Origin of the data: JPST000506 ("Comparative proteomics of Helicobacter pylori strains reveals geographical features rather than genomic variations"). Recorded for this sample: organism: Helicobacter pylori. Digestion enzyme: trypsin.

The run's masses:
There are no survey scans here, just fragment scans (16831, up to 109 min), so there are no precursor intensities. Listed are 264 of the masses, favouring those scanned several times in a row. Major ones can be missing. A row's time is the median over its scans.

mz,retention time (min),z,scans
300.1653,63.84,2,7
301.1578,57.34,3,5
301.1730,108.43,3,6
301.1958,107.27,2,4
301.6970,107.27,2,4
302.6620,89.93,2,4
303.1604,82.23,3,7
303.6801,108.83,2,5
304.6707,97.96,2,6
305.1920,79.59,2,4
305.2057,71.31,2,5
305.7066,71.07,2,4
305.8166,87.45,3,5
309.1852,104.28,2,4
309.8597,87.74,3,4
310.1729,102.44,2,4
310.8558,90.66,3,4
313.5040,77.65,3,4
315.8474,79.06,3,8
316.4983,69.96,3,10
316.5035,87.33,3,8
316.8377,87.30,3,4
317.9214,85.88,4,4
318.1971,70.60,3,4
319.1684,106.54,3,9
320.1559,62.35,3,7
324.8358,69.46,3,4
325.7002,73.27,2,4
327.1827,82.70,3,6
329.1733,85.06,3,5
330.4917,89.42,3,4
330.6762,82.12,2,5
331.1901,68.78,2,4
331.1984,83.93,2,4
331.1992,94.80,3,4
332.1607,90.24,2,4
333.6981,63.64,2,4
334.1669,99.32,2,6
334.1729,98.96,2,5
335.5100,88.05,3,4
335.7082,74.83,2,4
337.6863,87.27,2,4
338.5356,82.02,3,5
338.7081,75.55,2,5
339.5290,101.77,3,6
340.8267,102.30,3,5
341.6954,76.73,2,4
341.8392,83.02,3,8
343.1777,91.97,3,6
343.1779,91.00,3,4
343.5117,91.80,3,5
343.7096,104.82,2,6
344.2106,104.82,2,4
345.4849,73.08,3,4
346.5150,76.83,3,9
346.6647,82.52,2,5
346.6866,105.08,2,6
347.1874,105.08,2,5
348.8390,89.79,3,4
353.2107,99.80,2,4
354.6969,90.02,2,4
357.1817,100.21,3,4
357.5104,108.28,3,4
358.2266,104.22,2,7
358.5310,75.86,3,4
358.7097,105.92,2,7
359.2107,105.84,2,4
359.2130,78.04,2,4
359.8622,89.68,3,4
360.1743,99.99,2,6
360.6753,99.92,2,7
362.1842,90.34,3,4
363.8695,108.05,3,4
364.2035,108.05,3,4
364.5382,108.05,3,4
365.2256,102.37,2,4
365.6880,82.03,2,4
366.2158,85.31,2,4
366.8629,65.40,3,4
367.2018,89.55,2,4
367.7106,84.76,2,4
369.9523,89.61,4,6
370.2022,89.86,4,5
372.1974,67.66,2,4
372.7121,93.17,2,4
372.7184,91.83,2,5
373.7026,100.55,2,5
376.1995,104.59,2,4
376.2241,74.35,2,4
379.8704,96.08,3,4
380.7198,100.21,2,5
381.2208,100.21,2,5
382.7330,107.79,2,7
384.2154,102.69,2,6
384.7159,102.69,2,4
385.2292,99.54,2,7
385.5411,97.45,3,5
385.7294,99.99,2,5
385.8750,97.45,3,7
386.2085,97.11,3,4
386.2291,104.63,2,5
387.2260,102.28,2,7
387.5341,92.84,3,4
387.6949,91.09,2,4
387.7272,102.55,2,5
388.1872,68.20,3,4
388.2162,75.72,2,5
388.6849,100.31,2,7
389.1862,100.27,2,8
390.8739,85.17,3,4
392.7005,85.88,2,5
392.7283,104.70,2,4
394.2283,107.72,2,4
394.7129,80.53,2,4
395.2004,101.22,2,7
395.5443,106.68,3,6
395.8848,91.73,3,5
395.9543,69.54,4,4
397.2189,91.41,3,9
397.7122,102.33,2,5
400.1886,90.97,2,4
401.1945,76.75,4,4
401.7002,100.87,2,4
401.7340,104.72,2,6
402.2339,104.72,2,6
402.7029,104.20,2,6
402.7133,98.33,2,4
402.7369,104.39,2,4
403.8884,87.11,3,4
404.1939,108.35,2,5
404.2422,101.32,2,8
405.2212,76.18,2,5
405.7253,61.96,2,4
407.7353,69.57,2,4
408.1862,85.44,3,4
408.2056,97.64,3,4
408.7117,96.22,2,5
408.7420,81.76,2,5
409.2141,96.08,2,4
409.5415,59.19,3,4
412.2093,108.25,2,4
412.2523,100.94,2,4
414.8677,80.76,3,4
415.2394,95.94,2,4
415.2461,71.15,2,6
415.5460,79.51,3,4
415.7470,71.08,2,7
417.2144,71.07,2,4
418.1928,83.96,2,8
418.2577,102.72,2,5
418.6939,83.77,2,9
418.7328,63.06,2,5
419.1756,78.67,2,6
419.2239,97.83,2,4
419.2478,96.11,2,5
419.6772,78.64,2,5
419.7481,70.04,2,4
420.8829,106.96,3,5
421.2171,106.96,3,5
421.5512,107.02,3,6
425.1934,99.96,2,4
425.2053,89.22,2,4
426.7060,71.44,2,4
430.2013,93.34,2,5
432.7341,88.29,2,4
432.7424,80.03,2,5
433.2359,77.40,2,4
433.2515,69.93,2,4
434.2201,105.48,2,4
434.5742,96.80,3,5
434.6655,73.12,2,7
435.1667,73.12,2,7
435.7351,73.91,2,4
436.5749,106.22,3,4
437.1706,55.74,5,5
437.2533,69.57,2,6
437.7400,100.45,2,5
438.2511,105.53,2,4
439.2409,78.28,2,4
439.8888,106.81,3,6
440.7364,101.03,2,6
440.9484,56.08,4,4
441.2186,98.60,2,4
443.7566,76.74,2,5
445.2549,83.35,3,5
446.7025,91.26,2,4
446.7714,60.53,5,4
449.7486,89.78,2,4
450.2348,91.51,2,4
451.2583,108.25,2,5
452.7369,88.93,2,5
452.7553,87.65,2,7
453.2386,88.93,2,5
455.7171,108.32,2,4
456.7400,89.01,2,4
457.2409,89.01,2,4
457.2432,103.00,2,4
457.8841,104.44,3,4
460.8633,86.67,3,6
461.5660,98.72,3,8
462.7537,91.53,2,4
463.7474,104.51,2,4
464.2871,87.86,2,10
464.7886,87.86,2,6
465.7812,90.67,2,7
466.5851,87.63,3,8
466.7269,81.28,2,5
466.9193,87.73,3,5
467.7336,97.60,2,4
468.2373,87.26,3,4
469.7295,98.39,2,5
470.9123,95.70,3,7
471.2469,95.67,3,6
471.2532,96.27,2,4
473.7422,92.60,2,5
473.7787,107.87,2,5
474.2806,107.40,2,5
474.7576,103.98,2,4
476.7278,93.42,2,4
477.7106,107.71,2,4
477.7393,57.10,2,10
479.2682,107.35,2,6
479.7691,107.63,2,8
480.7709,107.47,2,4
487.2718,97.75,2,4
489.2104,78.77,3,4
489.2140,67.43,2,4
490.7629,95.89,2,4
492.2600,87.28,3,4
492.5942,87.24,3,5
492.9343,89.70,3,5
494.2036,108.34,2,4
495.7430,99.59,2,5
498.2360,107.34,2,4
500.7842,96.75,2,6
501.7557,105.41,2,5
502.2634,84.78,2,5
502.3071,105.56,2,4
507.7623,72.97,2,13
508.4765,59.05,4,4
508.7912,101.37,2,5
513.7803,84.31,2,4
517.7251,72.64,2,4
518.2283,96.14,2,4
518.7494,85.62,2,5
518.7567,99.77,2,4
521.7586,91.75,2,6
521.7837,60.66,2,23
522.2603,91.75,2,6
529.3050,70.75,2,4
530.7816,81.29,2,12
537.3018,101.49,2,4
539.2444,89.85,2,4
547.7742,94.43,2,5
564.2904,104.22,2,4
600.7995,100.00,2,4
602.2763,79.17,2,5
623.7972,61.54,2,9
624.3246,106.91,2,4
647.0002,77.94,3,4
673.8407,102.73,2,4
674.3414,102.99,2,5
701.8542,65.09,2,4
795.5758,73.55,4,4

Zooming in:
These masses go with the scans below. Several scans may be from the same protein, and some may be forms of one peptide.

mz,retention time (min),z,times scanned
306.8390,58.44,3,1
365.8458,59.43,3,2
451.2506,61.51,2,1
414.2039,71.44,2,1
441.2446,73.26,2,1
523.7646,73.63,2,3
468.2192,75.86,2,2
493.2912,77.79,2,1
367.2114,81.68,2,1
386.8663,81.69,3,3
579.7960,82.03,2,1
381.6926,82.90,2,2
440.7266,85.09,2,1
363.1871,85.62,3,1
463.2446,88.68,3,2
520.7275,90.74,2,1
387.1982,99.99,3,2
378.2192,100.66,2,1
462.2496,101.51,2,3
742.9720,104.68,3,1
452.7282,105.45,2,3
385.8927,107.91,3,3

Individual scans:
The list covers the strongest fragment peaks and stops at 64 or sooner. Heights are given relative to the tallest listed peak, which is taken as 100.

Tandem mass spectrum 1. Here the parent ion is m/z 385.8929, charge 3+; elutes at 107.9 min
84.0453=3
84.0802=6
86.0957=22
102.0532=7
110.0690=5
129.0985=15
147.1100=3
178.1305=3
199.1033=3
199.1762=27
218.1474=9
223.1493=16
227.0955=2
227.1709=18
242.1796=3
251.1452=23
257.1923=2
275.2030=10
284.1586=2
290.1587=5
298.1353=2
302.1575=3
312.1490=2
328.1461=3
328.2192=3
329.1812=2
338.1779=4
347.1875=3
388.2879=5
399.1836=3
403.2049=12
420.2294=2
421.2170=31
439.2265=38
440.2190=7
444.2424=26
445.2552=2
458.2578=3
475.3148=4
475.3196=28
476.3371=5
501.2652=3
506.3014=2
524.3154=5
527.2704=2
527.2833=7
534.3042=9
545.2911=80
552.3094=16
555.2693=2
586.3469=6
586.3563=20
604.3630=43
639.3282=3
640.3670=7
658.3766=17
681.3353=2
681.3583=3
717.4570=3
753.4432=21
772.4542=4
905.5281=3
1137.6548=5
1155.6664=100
Fragment matches: parent at 1155.6664, y5 at 604.3630, b4 at 439.2265, b4-H2O at 421.2170, y4 at 475.3196, b2 at 251.1452, immonium L/I at 86.0957, y5-H2O at 586.3563, b5 at 552.3094, a2 at 223.1493, y2 at 275.2030, b5-H2O at 534.3042, immonium E at 102.0532, immonium K-NH3 at 84.0802, immonium H at 110.0690, y3 at 388.2879, a5 at 524.3154, b3 at 338.1779, y1 at 147.1100, y8 at 905.5281, ESLK internal at 458.2578, y6 at 717.4570, b6 at 681.3583
Best hit: HISTIESLKK [99%]

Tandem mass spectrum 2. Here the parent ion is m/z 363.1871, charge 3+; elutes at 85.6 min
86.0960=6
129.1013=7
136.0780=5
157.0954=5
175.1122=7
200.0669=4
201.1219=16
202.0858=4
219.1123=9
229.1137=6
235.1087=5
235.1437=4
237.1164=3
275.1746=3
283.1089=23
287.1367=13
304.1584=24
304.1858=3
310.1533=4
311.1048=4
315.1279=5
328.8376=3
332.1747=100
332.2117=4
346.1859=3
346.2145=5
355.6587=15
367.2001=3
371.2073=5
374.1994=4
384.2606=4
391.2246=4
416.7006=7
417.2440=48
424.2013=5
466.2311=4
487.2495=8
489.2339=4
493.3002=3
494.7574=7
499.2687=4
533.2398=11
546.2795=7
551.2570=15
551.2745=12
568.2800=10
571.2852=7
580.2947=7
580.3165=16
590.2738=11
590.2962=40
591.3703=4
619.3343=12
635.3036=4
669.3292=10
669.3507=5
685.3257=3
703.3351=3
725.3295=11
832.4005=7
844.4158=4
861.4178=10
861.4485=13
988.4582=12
Fragment matches: none
Best hit: no peptide assigned

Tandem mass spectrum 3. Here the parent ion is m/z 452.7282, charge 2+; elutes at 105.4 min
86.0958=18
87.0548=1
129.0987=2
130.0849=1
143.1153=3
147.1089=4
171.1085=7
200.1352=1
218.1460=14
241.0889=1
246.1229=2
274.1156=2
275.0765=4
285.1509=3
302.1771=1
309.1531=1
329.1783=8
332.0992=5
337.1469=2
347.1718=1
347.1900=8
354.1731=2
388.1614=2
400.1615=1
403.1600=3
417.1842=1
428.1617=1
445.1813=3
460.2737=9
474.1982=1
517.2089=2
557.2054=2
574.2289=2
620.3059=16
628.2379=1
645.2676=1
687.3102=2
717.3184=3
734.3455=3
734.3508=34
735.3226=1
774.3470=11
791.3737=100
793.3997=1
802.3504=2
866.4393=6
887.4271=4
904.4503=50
Fragment matches: y7 at 791.3737, parent at 904.4503, y6 at 734.3508, immonium L/I at 86.0958, y5 at 620.3059, y2 at 218.1460, y7-NH3 at 774.3470, y4 at 460.2737, y3 at 347.1900, y3-H2O at 329.1783, b2 at 171.1085, GNC[+57.0215] internal at 332.0992, NC[+57.0215] internal at 275.0765, C[+57.0215]LE internal at 403.1600, y6-NH3 at 717.3184, b4 at 445.1813, b3 at 285.1509, a2 at 143.1153, b6 at 687.3102, NC[+57.0215]L internal at 388.1614, y1-NH3 at 130.0849, b4-NH3 at 428.1617, C[+57.0215]LEA internal at 474.1982, immonium N at 87.0548
Best hit: LGNC[+57.0215]LEAK [99%]

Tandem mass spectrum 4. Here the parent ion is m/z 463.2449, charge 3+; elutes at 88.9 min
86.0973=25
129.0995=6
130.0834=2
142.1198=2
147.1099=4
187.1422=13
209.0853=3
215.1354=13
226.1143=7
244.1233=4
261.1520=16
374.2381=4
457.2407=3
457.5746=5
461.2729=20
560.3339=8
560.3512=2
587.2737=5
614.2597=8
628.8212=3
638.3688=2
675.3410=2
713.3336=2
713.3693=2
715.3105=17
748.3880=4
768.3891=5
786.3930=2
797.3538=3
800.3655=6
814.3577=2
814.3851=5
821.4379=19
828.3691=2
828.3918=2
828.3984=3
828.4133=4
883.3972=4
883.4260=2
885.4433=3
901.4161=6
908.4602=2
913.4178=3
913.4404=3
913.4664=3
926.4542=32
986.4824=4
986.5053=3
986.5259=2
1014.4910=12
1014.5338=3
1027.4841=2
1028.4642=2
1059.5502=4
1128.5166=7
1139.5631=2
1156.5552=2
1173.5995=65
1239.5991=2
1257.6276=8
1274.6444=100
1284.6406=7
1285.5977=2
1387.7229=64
Fragment matches: y11 at 1274.6444, y10 at 1173.5995, parent at 1387.7229, immonium L/I at 86.0973, y4 at 461.2729, y2 at 261.1520, a2 at 187.1422, b2 at 215.1354, b9 at 1014.4910, y11-NH3 at 1257.6276, y5 at 560.3339, parent-NH3^3 at 457.5746, y9 at 1059.5502, y3 at 374.2381, y1 at 147.1099, parent-H2O^3 at 457.2407, b7 at 828.3984, y11-H2O^2 at 628.8212, b6 at 713.3693, y10-NH3 at 1156.5552
Best hit: ITNNRNDVSINK [99%]

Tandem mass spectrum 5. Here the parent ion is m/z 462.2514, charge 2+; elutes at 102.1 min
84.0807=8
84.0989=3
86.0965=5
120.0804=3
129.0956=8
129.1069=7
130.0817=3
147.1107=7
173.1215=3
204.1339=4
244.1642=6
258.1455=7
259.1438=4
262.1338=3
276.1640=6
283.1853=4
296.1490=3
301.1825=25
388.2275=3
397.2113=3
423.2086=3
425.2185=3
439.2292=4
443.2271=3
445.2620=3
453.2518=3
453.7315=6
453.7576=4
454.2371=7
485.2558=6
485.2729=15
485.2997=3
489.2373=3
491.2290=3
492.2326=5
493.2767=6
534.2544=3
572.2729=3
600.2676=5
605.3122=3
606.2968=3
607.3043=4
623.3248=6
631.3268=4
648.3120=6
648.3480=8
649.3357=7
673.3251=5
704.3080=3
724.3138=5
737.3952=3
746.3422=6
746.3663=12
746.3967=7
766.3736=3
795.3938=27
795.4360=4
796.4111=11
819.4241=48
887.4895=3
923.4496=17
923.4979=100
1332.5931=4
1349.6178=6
Fragment matches: parent at 923.4979, y7 at 795.3938, y3 at 301.1825, y5 at 485.2729, y6 at 648.3480, immonium K-NH3 at 84.0807, parent-NH3^2 13C at 454.2371, y1 at 147.1107, b5 at 623.3248, parent-NH3^2 at 453.7315, b2 at 276.1640, y2 at 204.1339, b2-NH3 at 259.1438, b3 at 439.2292, immonium F at 120.0804, b5-H2O at 605.3122, parent-H2O^2 at 453.2518, b5-NH3 at 606.2968
Best hit: KFYPSPGK [99%]

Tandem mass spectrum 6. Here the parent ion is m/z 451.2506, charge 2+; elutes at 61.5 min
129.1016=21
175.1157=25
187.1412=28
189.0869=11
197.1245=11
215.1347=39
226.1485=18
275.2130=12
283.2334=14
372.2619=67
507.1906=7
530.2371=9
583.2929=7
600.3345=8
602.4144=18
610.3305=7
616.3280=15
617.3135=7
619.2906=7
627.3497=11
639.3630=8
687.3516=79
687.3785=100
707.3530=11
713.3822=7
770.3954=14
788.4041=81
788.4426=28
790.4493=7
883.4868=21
Fragment matches: y6 at 687.3785, y7 at 788.4041, y3 at 372.2619, a2 at 187.1412, y1-H2O at 129.1016, y5 at 616.3280, y7-H2O at 770.3954, y2 at 275.2130, b5 at 530.2371
Best hit: ITAEDPKK [99%]

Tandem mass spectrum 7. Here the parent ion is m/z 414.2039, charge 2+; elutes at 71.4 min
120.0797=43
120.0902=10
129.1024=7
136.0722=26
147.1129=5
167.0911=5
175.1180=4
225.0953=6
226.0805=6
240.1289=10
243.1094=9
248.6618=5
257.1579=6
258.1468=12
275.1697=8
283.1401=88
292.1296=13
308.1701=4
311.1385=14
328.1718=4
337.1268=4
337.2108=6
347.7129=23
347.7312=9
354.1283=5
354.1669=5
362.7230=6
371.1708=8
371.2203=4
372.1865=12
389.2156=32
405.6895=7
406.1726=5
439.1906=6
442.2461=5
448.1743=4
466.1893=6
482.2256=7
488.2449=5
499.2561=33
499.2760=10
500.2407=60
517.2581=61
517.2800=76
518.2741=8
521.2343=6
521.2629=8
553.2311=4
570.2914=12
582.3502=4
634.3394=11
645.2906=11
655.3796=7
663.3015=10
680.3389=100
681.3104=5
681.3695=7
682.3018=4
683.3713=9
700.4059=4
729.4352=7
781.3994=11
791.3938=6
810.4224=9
Fragment matches: none
Best hit: no reliable match

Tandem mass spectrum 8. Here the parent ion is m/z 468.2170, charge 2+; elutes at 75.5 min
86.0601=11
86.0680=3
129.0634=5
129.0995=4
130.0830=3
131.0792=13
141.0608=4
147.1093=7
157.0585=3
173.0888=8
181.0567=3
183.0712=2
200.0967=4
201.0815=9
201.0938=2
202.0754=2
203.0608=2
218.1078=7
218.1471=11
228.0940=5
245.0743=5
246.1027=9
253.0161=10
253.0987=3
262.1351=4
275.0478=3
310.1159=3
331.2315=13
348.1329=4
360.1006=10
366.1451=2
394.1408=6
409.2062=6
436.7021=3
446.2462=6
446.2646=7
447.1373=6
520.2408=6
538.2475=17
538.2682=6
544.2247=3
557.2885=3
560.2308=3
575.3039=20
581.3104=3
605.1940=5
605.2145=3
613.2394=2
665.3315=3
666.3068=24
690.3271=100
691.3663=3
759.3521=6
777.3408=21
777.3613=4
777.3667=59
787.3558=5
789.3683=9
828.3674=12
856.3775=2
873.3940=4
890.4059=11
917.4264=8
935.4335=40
Fragment matches: y6 at 690.3271, parent at 935.4335, y5 at 575.3039, a1 at 131.0792, y3 at 331.2315, y2 at 218.1471, DED internal at 360.1006, y4 at 446.2646, SDED internal at 447.1373, y7-H2O at 759.3521, b2-H2O at 228.0940, y7 at 777.3613, b5 at 605.2145, y5-H2O at 557.2885
Best hit: [+57.0215]-TSDEDLAK [85%]

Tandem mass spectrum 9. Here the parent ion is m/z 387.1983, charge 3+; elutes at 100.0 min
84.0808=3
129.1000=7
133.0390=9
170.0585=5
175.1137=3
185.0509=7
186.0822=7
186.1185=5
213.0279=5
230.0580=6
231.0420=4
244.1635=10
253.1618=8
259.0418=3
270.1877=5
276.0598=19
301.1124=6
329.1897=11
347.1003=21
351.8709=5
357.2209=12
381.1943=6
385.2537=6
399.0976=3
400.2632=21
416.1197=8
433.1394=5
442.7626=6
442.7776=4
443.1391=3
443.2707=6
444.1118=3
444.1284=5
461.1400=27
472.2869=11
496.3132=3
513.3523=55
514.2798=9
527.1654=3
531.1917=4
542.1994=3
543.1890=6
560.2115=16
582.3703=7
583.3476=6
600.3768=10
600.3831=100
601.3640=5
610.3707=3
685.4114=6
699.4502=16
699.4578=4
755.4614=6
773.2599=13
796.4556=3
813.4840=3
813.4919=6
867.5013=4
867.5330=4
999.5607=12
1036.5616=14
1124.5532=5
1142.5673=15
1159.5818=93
Fragment matches: y5 at 600.3831, parent at 1159.5818, y4 at 513.3523, b4 at 461.1400, b3 at 347.1003, y3 at 400.2632, b2 at 276.0598, y6 at 699.4502, b5 at 560.2115, y9 at 999.5607, SIR internal at 357.2209, y2 at 244.1635, y1-H2O at 129.1000, y5-H2O at 582.3703, y5-NH3 at 583.3476, y7 at 813.4919, b5-NH3 at 543.1890, DAN internal at 301.1124, parent-H2O^3 at 381.1943, y8^2 at 442.7626, y8-NH3 at 867.5013, y7-NH3 at 796.4556, b4-NH3 at 444.1118, immonium K-NH3 at 84.0808, b4-H2O at 443.1391, b5-H2O at 542.1994
Best hit: C[+57.0215]DANVSIRPK [99%]

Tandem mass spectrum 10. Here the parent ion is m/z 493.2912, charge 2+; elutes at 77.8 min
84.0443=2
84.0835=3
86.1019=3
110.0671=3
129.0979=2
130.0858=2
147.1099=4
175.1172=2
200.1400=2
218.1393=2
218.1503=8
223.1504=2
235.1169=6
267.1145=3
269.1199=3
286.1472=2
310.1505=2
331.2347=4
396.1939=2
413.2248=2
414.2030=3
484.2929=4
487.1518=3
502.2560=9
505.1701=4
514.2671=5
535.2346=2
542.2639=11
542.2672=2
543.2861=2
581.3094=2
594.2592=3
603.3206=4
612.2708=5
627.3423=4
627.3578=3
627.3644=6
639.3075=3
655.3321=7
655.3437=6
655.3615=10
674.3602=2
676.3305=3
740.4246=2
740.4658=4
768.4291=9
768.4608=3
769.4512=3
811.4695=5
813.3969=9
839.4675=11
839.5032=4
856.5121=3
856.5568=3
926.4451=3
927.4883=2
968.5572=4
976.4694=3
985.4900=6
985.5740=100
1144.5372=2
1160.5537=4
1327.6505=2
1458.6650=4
Fragment matches: parent at 985.5740, b7 at 839.4675, b6 at 768.4291, y2 at 218.1503, b5 at 655.3437, a7 at 811.4695, a4 at 514.2671, y7-NH3 at 839.5032, y3 at 331.2347, y1 at 147.1099, parent-H2O^2 at 484.2929, y7 at 856.5121, b2-NH3 at 269.1199, b3 at 414.2030, y1-NH3 at 130.0858, immonium E-H2O at 84.0443, b2 at 286.1472, b3-H2O at 396.1939, b4 at 542.2672
Best hit: ERQQILAK [99%]

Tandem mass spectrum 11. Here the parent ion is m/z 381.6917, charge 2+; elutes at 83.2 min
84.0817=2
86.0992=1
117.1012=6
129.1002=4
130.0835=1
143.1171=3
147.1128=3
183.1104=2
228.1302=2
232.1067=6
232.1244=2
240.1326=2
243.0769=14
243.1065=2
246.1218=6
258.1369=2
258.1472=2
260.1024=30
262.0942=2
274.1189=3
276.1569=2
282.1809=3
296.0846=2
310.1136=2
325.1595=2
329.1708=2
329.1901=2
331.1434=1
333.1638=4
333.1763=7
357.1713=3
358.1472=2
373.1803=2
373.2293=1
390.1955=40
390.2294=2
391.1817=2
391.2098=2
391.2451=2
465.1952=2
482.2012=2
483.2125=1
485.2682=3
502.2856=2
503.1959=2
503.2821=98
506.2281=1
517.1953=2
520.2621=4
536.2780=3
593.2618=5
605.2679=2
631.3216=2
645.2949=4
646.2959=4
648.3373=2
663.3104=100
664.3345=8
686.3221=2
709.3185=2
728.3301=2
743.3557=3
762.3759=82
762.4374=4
Fragment matches: y6 at 663.3104, y5 at 503.2821, parent at 762.3759, y4 at 390.1955, b2 at 260.1024, y3 at 333.1763, y6-NH3 at 646.2959, y6-H2O at 645.2949, y1 at 147.1128, y5-H2O at 485.2682, C[+57.0215]I internal at 274.1189, parent-NH3^2 at 373.1803, immonium K-NH3 at 84.0817, y2-H2O at 258.1472, y2 at 276.1569, C[+57.0215]IG internal at 331.1434
Best hit: VC[+57.0215]IGGEK [99%]

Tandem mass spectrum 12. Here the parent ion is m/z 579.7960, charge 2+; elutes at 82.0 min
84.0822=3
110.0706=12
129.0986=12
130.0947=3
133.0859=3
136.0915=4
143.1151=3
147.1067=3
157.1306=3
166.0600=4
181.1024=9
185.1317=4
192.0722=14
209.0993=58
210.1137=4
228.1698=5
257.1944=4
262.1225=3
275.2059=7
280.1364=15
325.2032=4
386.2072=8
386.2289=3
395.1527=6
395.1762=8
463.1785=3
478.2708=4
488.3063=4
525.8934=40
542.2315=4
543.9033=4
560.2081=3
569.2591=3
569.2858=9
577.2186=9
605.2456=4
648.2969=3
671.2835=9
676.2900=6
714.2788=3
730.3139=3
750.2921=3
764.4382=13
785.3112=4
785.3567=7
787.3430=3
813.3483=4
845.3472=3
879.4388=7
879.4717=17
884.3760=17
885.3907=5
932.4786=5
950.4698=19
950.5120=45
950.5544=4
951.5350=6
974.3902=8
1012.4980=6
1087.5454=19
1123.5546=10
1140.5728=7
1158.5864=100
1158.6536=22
Fragment matches: parent at 1158.5864, b2 at 209.0993, y8 at 950.5120, y9 at 1087.5454, y7 at 879.4717, b8 at 884.3760, b3 at 280.1364, y6 at 764.4382, immonium H at 110.0706, b6 at 671.2835, y2 at 275.2059, b9 at 1012.4980, y8-H2O at 932.4786, b7 at 785.3112, y2-H2O at 257.1944, y4 at 488.3063, b5 at 542.2315, ADFE internal at 463.1785
Best hit: AHADFENVKK [99%]

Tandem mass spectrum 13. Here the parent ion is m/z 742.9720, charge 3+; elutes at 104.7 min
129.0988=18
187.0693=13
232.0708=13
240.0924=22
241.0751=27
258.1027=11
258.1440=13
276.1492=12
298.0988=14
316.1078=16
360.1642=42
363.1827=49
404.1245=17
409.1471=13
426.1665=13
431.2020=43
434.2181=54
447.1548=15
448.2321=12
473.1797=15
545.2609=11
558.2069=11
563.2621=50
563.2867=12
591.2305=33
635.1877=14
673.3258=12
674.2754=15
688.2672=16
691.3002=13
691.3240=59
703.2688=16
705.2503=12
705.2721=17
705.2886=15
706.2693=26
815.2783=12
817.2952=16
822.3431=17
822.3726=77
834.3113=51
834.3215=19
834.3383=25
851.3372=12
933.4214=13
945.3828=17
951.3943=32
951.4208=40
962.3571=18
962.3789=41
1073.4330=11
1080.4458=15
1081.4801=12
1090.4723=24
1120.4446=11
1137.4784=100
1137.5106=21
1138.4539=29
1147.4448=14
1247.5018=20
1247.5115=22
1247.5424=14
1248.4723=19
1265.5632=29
Fragment matches: y10 at 1137.4784, y7 at 822.3726, y6 at 691.3240, y4 at 434.2181, y5 at 563.2621, y3 at 363.1827, b4 at 431.2020, b3 at 360.1642, b8 at 962.3789, y8 at 951.4208, b5 at 591.2305, y11-H2O at 1247.5115, b7 at 834.3215, y11-NH3 at 1248.4723, b12^2 at 703.2688, b7-NH3 at 817.2952, b6-NH3 at 688.2672, y9 at 1080.4458, b8-NH3^2 at 473.1797, GEEM internal at 447.1548, b6 at 705.2886, b10 at 1147.4448, b7-NH3^2 at 409.1471, y2-H2O at 258.1440, GE internal at 187.0693, y6-H2O at 673.3258, y2 at 276.1492, b9-NH3 at 1073.4330, y10-NH3 at 1120.4446, y5-H2O at 545.2609
Best hit: KAC[+57.0215]AC[+57.0215]NEQQGEEMQEASEK [99%]

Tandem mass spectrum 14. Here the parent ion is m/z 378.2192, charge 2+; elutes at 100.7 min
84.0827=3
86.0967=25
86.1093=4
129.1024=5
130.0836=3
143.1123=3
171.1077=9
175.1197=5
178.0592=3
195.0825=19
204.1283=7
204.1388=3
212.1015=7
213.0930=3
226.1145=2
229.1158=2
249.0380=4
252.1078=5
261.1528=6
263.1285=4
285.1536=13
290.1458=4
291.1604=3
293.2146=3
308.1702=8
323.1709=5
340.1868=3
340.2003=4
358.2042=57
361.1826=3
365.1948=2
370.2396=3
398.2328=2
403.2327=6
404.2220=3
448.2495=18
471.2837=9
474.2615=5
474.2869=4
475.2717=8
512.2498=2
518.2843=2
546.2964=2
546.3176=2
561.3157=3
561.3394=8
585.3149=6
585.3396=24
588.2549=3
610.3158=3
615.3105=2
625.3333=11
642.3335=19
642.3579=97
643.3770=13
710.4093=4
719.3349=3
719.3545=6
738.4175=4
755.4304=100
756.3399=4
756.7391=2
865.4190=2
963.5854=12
Fragment matches: parent at 755.4304, y6 at 642.3579, y3 at 358.2042, immonium L/I at 86.0967, y5 at 585.3396, b3 at 285.1536, y6-NH3 at 625.3333, y4 at 471.2837, b2 at 171.1077, y2 at 261.1528, y1-H2O at 129.1024, y1-NH3 at 130.0836, a4 at 370.2396, b4 at 398.2328
Best hit: IGNLPNK [90%]

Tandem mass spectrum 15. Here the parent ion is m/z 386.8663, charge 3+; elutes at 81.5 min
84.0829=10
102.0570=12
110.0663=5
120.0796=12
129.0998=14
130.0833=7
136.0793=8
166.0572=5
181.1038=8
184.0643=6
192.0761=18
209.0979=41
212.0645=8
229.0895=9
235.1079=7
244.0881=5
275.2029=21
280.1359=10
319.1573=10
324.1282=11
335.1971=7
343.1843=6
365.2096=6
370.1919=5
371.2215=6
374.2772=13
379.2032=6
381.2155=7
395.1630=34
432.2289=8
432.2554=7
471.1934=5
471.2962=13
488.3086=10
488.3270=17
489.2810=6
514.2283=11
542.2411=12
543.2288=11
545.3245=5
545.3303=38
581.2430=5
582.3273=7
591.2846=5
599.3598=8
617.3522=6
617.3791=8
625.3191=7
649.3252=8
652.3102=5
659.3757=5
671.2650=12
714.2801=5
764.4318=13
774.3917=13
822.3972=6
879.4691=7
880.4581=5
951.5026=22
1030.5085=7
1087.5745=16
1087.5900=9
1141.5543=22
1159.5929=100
The same neutral mass as scan 12, at another charge. Shared peaks include that scan's b3, b5, y2, y6 and y7.
Fragment matches: b4 at 395.1630, y2 at 275.2029, y4 at 488.3270, y9 at 1087.5745, y4-NH3 at 471.2962, y6 at 764.4318, y3 at 374.2772, immonium F at 120.0796, b5 at 542.2411, b6 at 671.2650, HAD internal at 324.1282, b3 at 280.1359, y5-H2O at 599.3598, y7 at 879.4691, y5 at 617.3522
Best hit: AHADFENVKK [99%]

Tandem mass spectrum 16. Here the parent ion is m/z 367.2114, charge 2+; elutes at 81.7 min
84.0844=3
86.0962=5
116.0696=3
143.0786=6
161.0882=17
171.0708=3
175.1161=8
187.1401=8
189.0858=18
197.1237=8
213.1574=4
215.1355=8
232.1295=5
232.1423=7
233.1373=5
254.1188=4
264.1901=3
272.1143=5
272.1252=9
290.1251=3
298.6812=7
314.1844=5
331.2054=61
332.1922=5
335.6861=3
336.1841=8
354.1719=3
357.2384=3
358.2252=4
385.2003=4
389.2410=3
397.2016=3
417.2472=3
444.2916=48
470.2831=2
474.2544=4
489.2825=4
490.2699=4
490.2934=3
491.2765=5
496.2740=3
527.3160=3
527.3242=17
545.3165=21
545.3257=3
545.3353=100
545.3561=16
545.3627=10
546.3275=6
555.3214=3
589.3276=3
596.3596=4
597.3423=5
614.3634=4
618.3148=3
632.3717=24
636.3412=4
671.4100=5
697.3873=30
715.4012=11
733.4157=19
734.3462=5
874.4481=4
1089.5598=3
Fragment matches: y5 at 545.3353, y3 at 331.2054, y4 at 444.2916, y6 at 632.3717, parent at 733.4157, b2 at 189.0858, y5-H2O at 527.3242, a2 at 161.0882, b3-H2O at 272.1252, TI internal at 215.1355, y1 at 175.1161, y2 at 232.1423, immonium L/I at 86.0962, y3-NH3 at 314.1844, b4-H2O at 385.2003, IV internal at 213.1574, y6-H2O at 614.3634
Best hit: TSTIVGR [99%]

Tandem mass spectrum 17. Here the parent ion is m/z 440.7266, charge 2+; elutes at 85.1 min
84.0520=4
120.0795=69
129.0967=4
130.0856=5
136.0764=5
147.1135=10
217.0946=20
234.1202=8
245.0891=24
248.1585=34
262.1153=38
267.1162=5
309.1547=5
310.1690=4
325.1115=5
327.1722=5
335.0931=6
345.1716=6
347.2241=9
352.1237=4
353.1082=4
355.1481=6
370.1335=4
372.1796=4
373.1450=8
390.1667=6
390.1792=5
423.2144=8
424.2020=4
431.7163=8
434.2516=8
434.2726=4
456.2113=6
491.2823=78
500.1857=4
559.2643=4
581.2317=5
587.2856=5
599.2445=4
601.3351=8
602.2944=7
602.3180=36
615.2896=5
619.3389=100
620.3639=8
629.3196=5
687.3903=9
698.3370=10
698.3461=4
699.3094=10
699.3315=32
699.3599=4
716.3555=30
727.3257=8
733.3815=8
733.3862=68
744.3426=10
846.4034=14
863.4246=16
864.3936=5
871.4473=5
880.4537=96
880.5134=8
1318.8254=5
Fragment matches: y6 at 619.3389, parent at 880.4537, y5 at 491.2823, immonium F at 120.0795, y7 at 733.3862, b2 at 262.1153, y6-NH3 at 602.3180, y2 at 248.1585, y7-NH3 at 716.3555, b2-NH3 at 245.0891, y1 at 147.1135, y3 at 347.2241, b3-NH3 at 373.1450, a2 at 234.1202, y6-H2O at 601.3351, parent-H2O^2 at 431.7163, b3 at 390.1792, b6-H2O at 615.2896, y1-NH3 at 130.0856, y6^2 at 310.1690
Best hit: FNQGSVTK [99%]

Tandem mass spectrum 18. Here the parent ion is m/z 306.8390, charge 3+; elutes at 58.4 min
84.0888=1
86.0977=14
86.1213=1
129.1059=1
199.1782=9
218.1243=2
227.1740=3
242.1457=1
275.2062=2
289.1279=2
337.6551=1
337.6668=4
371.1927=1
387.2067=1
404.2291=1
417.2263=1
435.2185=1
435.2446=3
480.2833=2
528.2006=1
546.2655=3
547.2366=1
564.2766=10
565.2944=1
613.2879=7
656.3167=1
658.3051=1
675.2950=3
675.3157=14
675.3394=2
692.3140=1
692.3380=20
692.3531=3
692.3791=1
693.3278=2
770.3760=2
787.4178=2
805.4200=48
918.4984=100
Fragment matches: parent at 918.4984, y6 at 805.4200, y5 at 692.3380, immonium L/I at 86.0977, y5-NH3 at 675.3157, y4 at 564.2766, a2 at 199.1782, y5-H2O^2 at 337.6668, b2 at 227.1740, y4-H2O at 546.2655, y3^2 at 218.1243, y2 at 275.2062, y6-H2O at 787.4178, IQE internal at 371.1927, y3-H2O at 417.2263
Best hit: IIQEC[+57.0215]KK [99%]

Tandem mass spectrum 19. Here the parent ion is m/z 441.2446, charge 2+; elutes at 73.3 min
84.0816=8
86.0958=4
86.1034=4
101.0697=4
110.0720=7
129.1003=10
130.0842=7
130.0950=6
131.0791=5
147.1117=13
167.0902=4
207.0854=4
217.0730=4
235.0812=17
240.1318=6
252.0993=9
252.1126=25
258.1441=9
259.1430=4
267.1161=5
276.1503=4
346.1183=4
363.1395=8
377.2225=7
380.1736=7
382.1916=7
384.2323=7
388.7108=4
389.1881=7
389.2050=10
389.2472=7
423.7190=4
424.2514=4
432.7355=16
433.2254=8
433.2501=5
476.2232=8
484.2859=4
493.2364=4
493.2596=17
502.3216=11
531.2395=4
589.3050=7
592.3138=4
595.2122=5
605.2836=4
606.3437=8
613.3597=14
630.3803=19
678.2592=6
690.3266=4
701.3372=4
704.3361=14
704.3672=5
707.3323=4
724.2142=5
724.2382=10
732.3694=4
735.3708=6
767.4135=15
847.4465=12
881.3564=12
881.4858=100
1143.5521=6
Fragment matches: parent at 881.4858, b2 at 252.1126, y5 at 630.3803, b2-NH3 at 235.0812, b4 at 493.2596, parent-NH3^2 at 432.7355, y5-NH3 at 613.3597, y1 at 147.1117, y4 at 502.3216, y2-H2O at 258.1441, b4-NH3 at 476.2232, b5 at 606.3437, immonium K-NH3 at 84.0816, b3-NH3 at 363.1395, y6^2 at 384.2323, b3 at 380.1736, y1-NH3 at 130.0842, immonium H at 110.0720, y3 at 389.2472, b5-NH3 at 589.3050, b6 at 735.3708, y2 at 276.1503, immonium L/I at 86.0958
Best hit: NHQILEK [99%]

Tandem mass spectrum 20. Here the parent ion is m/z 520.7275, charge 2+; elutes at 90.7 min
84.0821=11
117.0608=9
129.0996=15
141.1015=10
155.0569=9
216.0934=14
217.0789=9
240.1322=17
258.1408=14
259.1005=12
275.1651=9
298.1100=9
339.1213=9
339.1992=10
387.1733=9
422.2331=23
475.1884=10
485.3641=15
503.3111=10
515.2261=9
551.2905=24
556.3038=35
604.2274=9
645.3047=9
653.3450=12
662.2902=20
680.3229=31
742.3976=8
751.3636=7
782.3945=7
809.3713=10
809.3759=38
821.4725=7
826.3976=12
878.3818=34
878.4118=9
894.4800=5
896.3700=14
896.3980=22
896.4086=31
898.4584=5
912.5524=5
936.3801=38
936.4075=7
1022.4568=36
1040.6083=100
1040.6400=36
Fragment matches: y7-H2O at 878.3818, y5 at 680.3229, y4 at 551.2905, y3 at 422.2331, y7 at 896.3980, y2-NH3 at 258.1408, immonium K-NH3 at 84.0821, y6 at 809.3713
Best hit: GSSEEEFQK [99%]

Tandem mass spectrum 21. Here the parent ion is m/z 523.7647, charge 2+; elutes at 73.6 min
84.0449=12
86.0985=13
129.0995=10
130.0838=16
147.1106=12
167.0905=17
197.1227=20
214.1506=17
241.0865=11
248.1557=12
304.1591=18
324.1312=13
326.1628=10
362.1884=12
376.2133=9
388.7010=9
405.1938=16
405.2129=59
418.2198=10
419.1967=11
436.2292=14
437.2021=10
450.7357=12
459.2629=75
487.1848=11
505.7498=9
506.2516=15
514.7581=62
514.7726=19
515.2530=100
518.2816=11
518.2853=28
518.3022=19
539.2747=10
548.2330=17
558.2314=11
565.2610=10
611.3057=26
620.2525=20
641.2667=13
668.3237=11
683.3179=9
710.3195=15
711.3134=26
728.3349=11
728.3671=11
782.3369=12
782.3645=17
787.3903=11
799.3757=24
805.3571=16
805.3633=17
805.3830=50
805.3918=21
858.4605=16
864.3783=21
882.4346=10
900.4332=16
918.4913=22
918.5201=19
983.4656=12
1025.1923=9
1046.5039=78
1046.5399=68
Fragment matches: parent-NH3^2 at 515.2530, parent-H2O^2 at 514.7581, y6 at 805.3830, y5 at 611.3057, b5-NH3 at 711.3134, b6 at 799.3757, y1-NH3 at 130.0838, b7 at 900.4332, b5-H2O at 710.3195, b3 at 436.2292, immonium L/I at 86.0985, immonium E-H2O at 84.0449, b6-NH3 at 782.3369, y1 at 147.1106, y7-H2O^2 at 450.7357, y2 at 248.1557, b3-NH3 at 419.1967, H[+57.0215]EYA internal at 558.2314, b5 at 728.3349, b3-H2O at 418.2198
Best hit: QLH[+57.0215]EYATK [65%]

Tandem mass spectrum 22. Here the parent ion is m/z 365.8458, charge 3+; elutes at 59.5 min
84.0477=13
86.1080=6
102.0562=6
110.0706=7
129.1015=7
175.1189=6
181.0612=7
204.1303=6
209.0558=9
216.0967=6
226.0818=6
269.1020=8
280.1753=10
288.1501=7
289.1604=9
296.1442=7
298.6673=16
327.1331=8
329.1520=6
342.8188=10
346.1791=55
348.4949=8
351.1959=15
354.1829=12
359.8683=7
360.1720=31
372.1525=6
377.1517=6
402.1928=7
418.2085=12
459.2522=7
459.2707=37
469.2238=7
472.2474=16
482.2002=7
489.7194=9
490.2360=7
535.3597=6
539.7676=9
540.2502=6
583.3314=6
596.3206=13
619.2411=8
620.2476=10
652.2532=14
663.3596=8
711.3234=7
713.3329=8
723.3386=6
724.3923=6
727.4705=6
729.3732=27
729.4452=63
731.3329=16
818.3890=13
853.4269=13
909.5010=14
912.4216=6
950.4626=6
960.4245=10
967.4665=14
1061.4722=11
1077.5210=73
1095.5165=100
Fragment matches: y3 at 346.1791, y4 at 459.2707, parent-NH3^3 at 360.1720, y5^2 at 298.6673, y8 at 967.4665, y5 at 596.3206, y7 at 853.4269, y6-NH3^2 at 354.1829, y7-H2O^2 at 418.2085, b5-NH3 at 620.2476, y2 at 289.1604, immonium H at 110.0706, b4-H2O at 482.2002, y3-NH3 at 329.1520, immonium E at 102.0562, y8-NH3 at 950.4626, y6 at 724.3923, b3 at 372.1525, y1 at 175.1189, b2-NH3 at 226.0818
Best hit: QNEQHIGNR [99%]

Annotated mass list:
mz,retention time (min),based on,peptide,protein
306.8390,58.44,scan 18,IIQEC[+57.0215]KK,ATP-dependent nuclease subunit B (A0AAE7DTI2)
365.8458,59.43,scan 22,QNEQHIGNR,recA
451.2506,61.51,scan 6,ITAEDPKK,Biotin carboxylase (A0A3N5DD14)
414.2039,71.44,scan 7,unlabelled,-
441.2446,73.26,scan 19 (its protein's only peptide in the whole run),NHQILEK,Zinc metalloprotease (A0A2A6XE53) (rests on one peptide)
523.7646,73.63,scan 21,QLH[+57.0215]EYATK (uncertain),"DUF1104 domain-containing protein (A0A7K1P0Q4), if the peptide is right"
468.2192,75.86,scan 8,[+57.0215]-TSDEDLAK,DUF1104 domain-containing protein (A0A7K1P0Q4)
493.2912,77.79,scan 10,ERQQILAK,ATP-dependent nuclease subunit B (A0AAE7DTI2)
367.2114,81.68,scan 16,TSTIVGR,DNA 3'-5' helicase (A0ABD6QW99)
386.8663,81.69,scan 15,AHADFENVKK,grpE
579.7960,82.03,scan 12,AHADFENVKK,grpE
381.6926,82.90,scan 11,VC[+57.0215]IGGEK,a variant or close relative of Biotin carboxylase (A0A3N5DD14)
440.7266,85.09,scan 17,FNQGSVTK,HNH endonuclease (A0A7K1NZ65)
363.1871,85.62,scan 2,unlabelled,-
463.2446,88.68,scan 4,ITNNRNDVSINK,ATP-dependent nuclease subunit B (A0AAE7DTI2)
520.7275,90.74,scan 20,GSSEEEFQK,a variant or close relative of HNH endonuclease (A0A7K1NZ65)
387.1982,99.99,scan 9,C[+57.0215]DANVSIRPK,gatB
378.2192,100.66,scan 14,IGNLPNK,selA
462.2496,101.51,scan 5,KFYPSPGK,Biotin carboxylase (A0A3N5DD14)
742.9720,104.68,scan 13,KAC[+57.0215]AC[+57.0215]NEQQGEEMQEASEK,a variant or close relative of grpE
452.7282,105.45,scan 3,LGNC[+57.0215]LEAK,ATP-dependent nuclease subunit B (A0AAE7DTI2)
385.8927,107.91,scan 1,HISTIESLKK,cag24

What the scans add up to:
- Scans 3, 4, 10 and 18: 4 peptides of ATP-dependent nuclease subunit B (HK440_02265, A0AAE7DTI2). These scans cover residues 91-102, 330-337, 395-402 and 425-431 of its 431 residues.
- Scans 5, 6 and 11: 3 peptides of Biotin carboxylase (EGW01_02270, A0A3N5DD14) or of its close relatives.
- Scans 12, 13 and 15: 2 peptides of Protein GrpE (grpE, A0A238GTK1) or of its close relatives.
- Scans 17 and 20: 2 peptides of HNH endonuclease (F7218_02105, A0A7K1NZ65) or of its close relatives.